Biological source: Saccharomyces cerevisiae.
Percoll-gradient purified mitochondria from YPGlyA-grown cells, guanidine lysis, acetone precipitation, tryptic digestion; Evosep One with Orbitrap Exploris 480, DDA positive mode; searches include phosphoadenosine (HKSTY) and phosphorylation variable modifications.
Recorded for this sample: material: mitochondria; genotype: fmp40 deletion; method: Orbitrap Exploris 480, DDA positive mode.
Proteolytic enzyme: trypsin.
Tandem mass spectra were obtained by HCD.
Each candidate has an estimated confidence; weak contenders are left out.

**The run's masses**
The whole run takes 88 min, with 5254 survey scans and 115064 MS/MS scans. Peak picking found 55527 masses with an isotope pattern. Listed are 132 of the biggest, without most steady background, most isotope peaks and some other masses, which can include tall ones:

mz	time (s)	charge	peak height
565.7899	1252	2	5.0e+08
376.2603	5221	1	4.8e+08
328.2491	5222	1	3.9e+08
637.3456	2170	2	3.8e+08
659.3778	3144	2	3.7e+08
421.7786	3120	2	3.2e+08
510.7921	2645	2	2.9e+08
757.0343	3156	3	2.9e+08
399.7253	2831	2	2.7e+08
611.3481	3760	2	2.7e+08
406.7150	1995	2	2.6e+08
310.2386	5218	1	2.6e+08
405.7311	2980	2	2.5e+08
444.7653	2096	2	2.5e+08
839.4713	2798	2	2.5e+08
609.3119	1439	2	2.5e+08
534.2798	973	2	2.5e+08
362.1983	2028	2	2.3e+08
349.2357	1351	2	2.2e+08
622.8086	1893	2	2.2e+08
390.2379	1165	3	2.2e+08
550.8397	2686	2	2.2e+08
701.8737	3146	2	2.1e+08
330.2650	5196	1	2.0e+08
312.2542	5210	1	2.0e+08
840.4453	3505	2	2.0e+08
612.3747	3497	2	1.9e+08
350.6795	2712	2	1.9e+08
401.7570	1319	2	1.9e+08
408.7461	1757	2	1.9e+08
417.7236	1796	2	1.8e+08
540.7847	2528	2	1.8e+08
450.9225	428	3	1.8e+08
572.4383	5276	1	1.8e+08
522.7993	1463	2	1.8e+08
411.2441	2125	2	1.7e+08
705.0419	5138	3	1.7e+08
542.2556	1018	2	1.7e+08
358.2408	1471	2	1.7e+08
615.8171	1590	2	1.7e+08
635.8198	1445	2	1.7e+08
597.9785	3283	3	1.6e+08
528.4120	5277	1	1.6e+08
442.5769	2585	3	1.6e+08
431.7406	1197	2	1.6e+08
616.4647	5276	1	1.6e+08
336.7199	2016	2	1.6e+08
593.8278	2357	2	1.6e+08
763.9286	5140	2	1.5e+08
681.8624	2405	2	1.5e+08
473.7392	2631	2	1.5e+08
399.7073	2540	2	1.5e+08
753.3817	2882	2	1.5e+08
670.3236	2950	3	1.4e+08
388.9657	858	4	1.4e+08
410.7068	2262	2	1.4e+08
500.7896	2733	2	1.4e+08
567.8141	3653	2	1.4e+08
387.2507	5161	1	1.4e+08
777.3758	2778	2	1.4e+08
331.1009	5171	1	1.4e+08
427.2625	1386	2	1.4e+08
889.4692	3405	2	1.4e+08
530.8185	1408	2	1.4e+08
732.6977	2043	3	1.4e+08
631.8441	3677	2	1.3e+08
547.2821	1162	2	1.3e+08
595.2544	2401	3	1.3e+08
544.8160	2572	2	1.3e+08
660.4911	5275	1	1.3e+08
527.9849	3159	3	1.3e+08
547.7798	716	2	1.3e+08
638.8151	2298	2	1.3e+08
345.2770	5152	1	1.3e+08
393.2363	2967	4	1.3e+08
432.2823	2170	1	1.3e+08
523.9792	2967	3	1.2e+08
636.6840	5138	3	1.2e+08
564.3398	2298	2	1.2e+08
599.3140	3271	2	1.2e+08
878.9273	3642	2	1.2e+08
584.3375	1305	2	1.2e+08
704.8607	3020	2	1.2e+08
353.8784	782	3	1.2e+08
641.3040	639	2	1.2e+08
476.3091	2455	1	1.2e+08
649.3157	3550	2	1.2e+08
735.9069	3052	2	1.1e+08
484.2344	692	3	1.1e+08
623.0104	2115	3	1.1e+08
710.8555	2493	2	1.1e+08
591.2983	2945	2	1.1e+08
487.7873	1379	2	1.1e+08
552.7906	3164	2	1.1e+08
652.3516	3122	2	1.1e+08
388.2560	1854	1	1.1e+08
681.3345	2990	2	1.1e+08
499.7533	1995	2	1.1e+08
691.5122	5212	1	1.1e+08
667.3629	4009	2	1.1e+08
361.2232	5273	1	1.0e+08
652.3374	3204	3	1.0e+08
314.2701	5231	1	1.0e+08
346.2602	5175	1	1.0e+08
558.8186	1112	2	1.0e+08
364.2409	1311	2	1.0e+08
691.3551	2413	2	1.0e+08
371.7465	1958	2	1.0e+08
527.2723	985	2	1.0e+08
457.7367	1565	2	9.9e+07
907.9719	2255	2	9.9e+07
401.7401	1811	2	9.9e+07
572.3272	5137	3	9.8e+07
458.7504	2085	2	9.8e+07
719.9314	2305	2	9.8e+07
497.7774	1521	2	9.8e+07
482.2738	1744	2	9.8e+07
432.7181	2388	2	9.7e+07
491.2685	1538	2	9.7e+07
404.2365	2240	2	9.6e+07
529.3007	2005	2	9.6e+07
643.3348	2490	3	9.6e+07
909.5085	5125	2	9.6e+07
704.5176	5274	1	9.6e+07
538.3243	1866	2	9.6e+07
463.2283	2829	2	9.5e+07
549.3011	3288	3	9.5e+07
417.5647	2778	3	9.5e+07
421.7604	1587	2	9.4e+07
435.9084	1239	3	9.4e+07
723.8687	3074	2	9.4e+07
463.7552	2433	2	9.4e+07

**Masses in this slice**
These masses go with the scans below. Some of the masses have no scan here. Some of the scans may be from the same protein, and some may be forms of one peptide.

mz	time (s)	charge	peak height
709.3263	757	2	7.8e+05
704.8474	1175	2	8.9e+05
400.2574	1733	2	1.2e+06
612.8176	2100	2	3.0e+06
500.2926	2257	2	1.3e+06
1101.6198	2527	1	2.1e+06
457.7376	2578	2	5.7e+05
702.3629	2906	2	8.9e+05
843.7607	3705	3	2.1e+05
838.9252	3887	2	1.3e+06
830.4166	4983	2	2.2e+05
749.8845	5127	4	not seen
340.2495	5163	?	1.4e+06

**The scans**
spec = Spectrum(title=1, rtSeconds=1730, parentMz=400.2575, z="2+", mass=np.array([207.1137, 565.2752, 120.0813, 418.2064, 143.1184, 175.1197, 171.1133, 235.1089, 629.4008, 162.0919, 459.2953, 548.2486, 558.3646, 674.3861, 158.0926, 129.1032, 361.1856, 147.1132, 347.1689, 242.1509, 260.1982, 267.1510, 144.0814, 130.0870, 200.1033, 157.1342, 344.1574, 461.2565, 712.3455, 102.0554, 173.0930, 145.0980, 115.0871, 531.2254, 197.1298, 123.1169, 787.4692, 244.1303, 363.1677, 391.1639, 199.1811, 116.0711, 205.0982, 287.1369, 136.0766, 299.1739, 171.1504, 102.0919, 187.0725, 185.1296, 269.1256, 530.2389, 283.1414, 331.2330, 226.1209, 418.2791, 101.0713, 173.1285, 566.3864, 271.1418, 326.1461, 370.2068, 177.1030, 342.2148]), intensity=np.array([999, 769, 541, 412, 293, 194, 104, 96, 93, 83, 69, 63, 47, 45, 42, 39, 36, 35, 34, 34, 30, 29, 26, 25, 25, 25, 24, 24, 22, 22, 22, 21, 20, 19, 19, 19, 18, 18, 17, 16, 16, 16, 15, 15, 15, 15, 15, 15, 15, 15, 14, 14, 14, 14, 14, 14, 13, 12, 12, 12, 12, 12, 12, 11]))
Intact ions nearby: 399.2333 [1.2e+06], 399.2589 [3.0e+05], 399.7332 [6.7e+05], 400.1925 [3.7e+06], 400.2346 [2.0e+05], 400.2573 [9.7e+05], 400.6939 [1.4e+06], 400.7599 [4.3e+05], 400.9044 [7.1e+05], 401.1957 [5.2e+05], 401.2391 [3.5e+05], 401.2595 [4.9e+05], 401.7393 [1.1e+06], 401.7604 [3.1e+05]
Ion assignments:
* 147.1132 = y1 +K
* 260.1982 = y2 +L
* 331.2330 = y3 +A
* 459.2953 = y5 +GA
* 558.3646 = y6 +V
* 629.4008 = y7 +A
* 171.1133 = b2 +GL
* 242.1509 = b3 +A
* 129.1032 = y1-H2O
* 130.0870 = y1-NH3
* 143.1184 = a2
Match: GLAVGAALK
Certainty: leaning
Protein: Pyruvate dehydrogenase E1 component subunit beta, mitochondrial (PDB1, P32473), if the peptide is right

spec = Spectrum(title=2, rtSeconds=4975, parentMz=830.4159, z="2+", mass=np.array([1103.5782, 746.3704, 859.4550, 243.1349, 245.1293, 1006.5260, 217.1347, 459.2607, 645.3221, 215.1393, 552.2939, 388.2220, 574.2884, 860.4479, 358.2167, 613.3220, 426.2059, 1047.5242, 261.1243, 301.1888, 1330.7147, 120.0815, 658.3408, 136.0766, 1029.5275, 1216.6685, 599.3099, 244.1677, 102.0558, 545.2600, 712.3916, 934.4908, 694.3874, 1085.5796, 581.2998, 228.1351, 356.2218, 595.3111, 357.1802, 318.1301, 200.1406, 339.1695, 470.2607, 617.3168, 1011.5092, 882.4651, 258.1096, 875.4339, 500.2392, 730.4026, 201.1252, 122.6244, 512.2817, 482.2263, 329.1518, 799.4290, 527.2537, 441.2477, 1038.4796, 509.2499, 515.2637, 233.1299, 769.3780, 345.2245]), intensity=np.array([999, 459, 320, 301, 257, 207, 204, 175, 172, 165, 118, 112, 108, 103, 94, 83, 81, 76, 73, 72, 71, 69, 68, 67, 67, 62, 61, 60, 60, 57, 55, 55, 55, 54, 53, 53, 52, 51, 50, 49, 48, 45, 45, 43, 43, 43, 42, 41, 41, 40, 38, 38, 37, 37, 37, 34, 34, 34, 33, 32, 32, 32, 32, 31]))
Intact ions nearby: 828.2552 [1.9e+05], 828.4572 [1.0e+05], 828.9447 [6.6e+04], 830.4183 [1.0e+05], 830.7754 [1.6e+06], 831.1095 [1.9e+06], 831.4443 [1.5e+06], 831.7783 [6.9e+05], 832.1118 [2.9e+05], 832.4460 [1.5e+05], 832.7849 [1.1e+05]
Ion assignments: no assignments
Match: no peptide assigned

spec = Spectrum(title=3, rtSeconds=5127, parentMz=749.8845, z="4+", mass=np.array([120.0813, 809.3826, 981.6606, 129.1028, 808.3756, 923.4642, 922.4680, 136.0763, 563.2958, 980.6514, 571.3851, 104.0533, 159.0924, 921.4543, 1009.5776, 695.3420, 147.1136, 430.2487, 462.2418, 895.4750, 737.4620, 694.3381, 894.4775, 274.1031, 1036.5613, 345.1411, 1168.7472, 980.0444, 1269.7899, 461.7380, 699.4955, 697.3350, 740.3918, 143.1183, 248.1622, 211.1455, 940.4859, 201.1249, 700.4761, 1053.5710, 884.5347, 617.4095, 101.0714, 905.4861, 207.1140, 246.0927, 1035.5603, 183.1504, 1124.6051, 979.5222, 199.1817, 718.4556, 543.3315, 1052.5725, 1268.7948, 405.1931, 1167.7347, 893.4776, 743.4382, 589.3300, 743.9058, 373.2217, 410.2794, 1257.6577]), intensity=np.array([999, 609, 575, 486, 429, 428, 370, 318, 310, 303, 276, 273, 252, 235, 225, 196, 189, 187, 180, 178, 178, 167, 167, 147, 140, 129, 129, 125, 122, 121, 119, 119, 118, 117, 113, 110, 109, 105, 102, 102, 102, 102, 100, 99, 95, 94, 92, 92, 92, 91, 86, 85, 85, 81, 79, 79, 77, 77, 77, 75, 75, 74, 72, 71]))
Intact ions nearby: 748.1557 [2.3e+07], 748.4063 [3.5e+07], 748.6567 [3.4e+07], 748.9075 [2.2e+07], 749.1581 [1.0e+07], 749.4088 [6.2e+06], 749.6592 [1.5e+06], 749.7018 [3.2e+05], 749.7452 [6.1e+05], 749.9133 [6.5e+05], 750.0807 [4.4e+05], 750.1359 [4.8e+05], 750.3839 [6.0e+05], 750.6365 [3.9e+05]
Ion assignments:
* 147.1136 = y1 +K
* 589.3300 = y6
* 940.4859 = y9 +DHV
* 1053.5710 = y10 +I
* 1124.6051 = y11 +A
* 737.4620 = b7
* 884.5347 = b8 +F
* 129.1028 = y1-H2O
* 201.1249 = y2-NH3
* 922.4680 = y9-H2O
* 923.4642 = y9-NH3
* 461.7380 = y9-H2O++
* 462.2418 = y9-NH3++
* 1035.5603 = y10-H2O
* 1036.5613 = y10-NH3
* 143.1183 = a2
* 101.0714 = Imm-Q
* 104.0533 = Imm-M
* 120.0813 = Imm-F
Match: GLKPIVEFMSFNFSM[Oxidation]QAIDHVVNSAAK
Certainty: tentative
Competing matches: GLKPIVEFM[Oxidation]SFNFSMQAIDHVVNSAAK (tentative)
Protein: Pyruvate dehydrogenase E1 component subunit beta, mitochondrial (PDB1, P32473)

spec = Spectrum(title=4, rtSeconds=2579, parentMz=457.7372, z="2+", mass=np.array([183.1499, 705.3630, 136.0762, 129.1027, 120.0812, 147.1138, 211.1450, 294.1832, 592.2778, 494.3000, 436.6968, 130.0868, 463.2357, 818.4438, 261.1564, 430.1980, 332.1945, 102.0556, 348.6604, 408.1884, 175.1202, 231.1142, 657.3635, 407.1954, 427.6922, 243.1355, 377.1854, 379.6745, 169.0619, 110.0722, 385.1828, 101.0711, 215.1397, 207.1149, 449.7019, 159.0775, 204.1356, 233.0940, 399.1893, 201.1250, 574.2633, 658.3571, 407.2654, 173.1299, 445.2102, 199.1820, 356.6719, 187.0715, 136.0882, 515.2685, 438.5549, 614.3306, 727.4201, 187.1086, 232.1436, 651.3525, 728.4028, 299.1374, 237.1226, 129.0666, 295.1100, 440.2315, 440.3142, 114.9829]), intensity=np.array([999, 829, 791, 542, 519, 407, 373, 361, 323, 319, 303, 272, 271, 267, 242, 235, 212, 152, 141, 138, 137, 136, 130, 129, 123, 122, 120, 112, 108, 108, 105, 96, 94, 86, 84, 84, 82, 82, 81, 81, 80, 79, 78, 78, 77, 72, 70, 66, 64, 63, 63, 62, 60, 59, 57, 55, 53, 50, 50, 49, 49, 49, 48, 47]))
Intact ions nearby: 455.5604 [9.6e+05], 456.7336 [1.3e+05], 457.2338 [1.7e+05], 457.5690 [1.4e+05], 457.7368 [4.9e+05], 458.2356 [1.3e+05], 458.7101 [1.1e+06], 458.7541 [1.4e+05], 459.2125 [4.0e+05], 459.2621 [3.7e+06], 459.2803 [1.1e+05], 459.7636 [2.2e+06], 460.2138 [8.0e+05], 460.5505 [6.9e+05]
Ion assignments:
* 147.1138 = y1 +K
* 294.1832 = y2 +F
* 407.2654 = y3 +L
* 494.3000 = y4 +S
* 657.3635 = y5 +Y
* 728.4028 = y6 +A
* 187.0715 = b2 +EG
* 129.1027 = y1-H2O
* 130.0868 = y1-NH3
* 169.0619 = b2-H2O
* 102.0556 = a1
* 159.0775 = a2
* 120.0812 = Imm-F
* 136.0762 = Imm-Y
Match: EGAYSLFK
Certainty: confident
Protein: ADP,ATP carrier protein 1 (AAC1, P04710)

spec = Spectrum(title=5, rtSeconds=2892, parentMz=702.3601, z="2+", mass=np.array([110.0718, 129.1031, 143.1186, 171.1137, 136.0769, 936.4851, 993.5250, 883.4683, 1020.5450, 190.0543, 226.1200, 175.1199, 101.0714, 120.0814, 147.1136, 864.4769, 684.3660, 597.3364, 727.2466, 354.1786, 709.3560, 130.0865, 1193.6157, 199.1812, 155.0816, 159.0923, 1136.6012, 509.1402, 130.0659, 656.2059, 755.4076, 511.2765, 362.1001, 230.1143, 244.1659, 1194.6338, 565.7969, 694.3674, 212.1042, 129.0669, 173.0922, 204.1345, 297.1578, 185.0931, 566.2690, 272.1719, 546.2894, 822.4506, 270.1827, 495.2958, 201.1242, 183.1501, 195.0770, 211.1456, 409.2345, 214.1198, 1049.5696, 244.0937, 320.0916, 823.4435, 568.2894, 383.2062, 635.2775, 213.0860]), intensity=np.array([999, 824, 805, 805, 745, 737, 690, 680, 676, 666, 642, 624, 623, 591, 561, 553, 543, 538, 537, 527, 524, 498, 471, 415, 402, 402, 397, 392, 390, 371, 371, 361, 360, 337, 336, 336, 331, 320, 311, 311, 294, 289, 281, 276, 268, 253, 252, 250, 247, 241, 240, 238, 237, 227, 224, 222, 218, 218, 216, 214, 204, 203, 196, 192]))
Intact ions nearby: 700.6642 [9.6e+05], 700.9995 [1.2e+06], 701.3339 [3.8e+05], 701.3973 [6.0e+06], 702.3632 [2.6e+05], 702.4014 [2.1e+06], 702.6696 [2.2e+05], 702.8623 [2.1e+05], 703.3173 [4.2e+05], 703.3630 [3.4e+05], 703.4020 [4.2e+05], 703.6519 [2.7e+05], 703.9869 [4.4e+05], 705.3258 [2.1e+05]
Ion assignments:
* 175.1199 = y1 +R
* 694.3674 = y5
* 864.4769 = y7 +GI
* 993.5250 = y8 +E
* 565.7969 = y9++ +H
* 173.0922 = b2 +TA
* 155.0816 = b2-H2O
* 110.0718 = Imm-H
* 120.0814 = Imm-F
* 159.0923 = Imm-W
Match: TATHEGIVSFWR
Certainty: confident
Protein: ADP,ATP carrier protein 1 (AAC1, P04710)

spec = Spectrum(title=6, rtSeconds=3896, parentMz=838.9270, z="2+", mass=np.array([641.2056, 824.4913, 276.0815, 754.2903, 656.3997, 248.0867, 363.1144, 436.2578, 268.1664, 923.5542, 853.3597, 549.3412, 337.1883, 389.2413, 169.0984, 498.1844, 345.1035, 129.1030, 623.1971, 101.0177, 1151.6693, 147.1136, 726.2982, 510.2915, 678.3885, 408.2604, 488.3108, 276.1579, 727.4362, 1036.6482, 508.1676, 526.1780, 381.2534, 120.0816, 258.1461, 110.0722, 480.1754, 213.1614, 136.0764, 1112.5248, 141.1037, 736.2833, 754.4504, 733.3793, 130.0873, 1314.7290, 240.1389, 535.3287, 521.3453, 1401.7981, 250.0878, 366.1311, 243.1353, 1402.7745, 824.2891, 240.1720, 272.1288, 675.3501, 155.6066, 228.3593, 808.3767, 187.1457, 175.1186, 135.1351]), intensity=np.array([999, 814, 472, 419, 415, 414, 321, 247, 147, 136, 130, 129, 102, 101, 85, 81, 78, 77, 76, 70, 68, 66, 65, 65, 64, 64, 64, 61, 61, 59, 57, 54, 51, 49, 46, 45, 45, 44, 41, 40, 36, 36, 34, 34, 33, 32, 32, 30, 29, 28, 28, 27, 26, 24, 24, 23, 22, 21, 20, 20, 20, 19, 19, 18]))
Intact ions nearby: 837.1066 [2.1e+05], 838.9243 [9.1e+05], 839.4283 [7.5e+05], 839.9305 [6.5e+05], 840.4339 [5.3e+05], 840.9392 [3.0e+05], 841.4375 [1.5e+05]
Ion assignments: no assignments
Match: unknown

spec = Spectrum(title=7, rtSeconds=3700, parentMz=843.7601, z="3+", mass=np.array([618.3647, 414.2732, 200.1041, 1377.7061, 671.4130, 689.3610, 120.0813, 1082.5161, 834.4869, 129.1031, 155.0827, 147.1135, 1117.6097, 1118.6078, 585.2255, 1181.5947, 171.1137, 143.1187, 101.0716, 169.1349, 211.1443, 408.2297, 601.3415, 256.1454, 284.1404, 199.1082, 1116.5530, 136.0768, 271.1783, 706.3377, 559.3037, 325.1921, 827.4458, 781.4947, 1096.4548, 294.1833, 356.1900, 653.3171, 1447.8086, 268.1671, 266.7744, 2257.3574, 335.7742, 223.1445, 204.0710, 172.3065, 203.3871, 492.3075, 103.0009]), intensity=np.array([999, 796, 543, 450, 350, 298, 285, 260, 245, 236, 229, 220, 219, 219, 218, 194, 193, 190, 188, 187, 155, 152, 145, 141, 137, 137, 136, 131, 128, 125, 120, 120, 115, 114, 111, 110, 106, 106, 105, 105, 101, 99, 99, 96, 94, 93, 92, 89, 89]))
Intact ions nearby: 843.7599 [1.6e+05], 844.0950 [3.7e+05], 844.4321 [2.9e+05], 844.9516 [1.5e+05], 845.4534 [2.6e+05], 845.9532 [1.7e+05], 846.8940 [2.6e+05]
Ion assignments:
* 147.1135 = y1 +K
* 414.2732 = y4 +PGL
* 671.4130 = y7 +GSI
* 1117.6097 = y10 +PWY
* 559.3037 = y10++
* 200.1041 = b3 +GAA
* 129.1031 = y1-H2O
* 101.0716 = a2
* 268.1671 = IPG internal
* 120.0813 = Imm-F
* 136.0768 = Imm-Y
* 1118.6078 = y10 isotope
Match: GAAVGVGAQHSQDFSPWYGSIPGLK
Certainty: fairly confident
Protein: Pyruvate dehydrogenase E1 component subunit beta, mitochondrial (PDB1, P32473)

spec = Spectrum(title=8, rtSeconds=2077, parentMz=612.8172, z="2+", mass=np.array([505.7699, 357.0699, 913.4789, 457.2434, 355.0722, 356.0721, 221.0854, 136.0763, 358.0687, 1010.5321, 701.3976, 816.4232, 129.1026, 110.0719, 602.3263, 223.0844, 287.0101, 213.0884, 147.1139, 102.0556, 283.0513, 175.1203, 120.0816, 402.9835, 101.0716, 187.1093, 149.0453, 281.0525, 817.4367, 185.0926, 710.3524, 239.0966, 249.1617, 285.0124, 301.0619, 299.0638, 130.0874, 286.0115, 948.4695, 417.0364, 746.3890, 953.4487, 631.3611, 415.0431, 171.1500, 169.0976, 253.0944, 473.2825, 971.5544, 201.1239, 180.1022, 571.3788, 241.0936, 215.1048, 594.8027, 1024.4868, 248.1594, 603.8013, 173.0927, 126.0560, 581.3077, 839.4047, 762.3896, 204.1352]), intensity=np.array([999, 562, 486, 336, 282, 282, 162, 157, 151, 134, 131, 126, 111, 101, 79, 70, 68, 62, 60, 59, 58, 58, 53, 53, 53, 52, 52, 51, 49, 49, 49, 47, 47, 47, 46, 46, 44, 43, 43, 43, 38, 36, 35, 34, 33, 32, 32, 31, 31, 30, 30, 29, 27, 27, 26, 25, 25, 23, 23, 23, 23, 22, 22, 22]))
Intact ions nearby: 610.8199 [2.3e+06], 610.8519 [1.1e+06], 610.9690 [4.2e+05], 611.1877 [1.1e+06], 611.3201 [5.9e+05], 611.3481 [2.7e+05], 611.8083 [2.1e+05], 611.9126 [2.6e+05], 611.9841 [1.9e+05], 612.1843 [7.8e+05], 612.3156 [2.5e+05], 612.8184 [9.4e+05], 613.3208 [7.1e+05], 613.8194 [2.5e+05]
Ion assignments:
* 175.1203 = y1 +R
* 473.2825 = y4 +QLG
* 602.3263 = y5 +E
* 701.3976 = y6 +V
* 816.4232 = y7 +D
* 913.4789 = y8 +P
* 457.2434 = y8++
* 1010.5321 = y9 +P
* 505.7699 = y9++
* 215.1048 = b2 +VD
* 187.1093 = a2
* 185.0926 = DP-CO internal
* 213.0884 = DP internal
* 101.0716 = Imm-Q
* 102.0556 = Imm-E
Match: VDPPDVEQLGR
Certainty: confident
Protein: Mitochondrial FAD-linked sulfhydryl oxidase ERV1 (ERV1, P27882)

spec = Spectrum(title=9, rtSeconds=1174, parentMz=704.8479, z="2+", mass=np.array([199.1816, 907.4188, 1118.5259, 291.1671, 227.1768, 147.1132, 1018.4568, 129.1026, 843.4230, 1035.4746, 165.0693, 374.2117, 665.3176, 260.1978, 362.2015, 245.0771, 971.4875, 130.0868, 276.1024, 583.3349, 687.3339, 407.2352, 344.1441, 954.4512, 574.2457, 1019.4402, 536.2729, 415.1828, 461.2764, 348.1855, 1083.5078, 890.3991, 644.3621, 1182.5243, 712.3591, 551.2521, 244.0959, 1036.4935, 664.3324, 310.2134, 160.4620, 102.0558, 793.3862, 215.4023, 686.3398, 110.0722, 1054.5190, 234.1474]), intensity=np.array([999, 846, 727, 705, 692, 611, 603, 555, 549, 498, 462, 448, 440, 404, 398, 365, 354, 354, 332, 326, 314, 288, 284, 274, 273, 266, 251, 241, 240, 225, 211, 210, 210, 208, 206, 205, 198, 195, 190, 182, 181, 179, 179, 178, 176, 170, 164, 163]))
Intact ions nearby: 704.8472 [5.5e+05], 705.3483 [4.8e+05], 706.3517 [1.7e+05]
Ion assignments:
* 147.1132 = y1 +K
* 260.1978 = y2 +L
* 407.2352 = y3 +M[Oxidation]
* 536.2729 = y4 +E
* 665.3176 = y5 +E
* 793.3862 = y6 +Q
* 907.4188 = y7 +N
* 1035.4746 = y8 +Q
* 1182.5243 = y9 +M[Oxidation]
* 227.1768 = b2 +LL
* 374.2117 = b3 +M[Oxidation]
* 129.1026 = y1-H2O
* 130.0868 = y1-NH3
* 843.4230 = y7-CH4SO
* 890.3991 = y7-NH3
* 971.4875 = y8-CH4SO
* 1018.4568 = y8-NH3
* 310.2134 = b3-CH4SO
* 199.1816 = a2
* 276.1024 = M[Oxidation]Q internal
* 102.0558 = Imm-E
Match: LLM[Oxidation]QNQEEM[Oxidation]LK
Certainty: confident
Protein: ADP,ATP carrier protein 1 (AAC1, P04710)

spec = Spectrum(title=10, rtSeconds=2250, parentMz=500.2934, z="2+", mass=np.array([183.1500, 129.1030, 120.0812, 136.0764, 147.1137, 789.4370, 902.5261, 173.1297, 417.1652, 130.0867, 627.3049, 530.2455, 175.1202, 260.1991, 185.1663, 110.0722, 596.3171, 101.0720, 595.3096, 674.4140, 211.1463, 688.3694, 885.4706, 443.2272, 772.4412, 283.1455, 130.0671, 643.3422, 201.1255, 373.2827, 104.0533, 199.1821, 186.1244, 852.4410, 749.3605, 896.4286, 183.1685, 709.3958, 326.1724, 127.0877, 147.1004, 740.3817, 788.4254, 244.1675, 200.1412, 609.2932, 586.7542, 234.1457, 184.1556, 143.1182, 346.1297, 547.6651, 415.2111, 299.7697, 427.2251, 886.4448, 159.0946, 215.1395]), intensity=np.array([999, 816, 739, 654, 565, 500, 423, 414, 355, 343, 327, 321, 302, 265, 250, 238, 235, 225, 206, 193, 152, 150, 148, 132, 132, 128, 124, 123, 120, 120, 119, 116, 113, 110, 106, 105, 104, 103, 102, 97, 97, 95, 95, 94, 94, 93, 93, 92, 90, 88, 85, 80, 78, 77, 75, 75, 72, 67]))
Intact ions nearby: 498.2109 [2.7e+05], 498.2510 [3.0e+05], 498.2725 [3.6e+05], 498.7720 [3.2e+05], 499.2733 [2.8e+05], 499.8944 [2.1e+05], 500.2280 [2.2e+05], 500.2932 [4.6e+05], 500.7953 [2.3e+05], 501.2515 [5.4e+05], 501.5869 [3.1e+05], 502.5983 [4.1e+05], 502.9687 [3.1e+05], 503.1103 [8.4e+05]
Ion assignments:
* 147.1137 = y1 +K
* 260.1991 = y2 +I
* 373.2827 = y3 +I
* 674.4140 = y6 +TEA
* 789.4370 = y7 +D
* 902.5261 = y8 +L
* 211.1463 = b2 +PL
* 326.1724 = b3 +D
* 427.2251 = b4 +T
* 627.3049 = b6 +EA
* 740.3817 = b7 +I
* 129.1030 = y1-H2O
* 130.0867 = y1-NH3
* 609.2932 = b6-H2O
* 183.1500 = a2
* 346.1297 = DTE internal
* 417.1652 = DTEA internal
* 184.1556 = a2 isotope
Match: PLDTEAIIK
Certainty: confident
Protein: Pyruvate dehydrogenase E1 component subunit beta, mitochondrial (PDB1, P32473)

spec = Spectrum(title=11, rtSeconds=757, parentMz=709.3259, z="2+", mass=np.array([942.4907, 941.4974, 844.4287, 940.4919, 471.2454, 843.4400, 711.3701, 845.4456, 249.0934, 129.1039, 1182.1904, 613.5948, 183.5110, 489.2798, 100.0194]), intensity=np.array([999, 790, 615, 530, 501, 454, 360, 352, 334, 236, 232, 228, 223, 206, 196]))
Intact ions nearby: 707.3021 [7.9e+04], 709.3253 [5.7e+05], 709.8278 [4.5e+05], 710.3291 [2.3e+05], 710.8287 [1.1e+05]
Ion assignments:
* 489.2798 = y5
* 843.4400 = y8 +PQE
* 940.4919 = y9 +P
* 249.0934 = b2 +M[Oxidation]T
Match: M[Oxidation]TDNPPQEGLSGR
Certainty: fairly confident
Protein: Mitochondrial FAD-linked sulfhydryl oxidase ERV1 (ERV1, P27882)

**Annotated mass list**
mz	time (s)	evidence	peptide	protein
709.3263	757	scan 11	M[Oxidation]TDNPPQEGLSGR	ERV1
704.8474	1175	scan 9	LLM[Oxidation]QNQEEM[Oxidation]LK	AAC1
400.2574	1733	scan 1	GLAVGAALK (uncertain)	PDB1, if the peptide is right
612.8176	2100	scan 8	VDPPDVEQLGR	ERV1
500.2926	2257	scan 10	PLDTEAIIK	PDB1
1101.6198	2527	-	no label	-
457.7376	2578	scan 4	EGAYSLFK	AAC1
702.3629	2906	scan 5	TATHEGIVSFWR	AAC1
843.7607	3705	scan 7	GAAVGVGAQHSQDFSPWYGSIPGLK	PDB1
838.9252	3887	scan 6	no label	-
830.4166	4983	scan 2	no label	-
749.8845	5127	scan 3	GLKPIVEFMSFNFSM[Oxidation]QAIDHVVNSAAK (site uncertain)	PDB1
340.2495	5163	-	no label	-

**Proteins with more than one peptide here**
- Scans 3, 7 and 10: 3 peptides of Pyruvate dehydrogenase E1 component subunit beta, mitochondrial (PDB1, P32473). These scans cover residues 109-135, 155-179 and 279-287 of its 366 residues. Scan 1 may belong here too.
- Scans 4, 5 and 9: 3 peptides of ADP,ATP carrier protein 1 (AAC1, P04710). These scans cover residues 39-49, 67-78 and 270-277 of its 309 residues.
- Scans 8 and 11: 2 peptides of Mitochondrial FAD-linked sulfhydryl oxidase ERV1 (ERV1, P27882). These scans cover residues 7-19 and 82-92 of its 189 residues.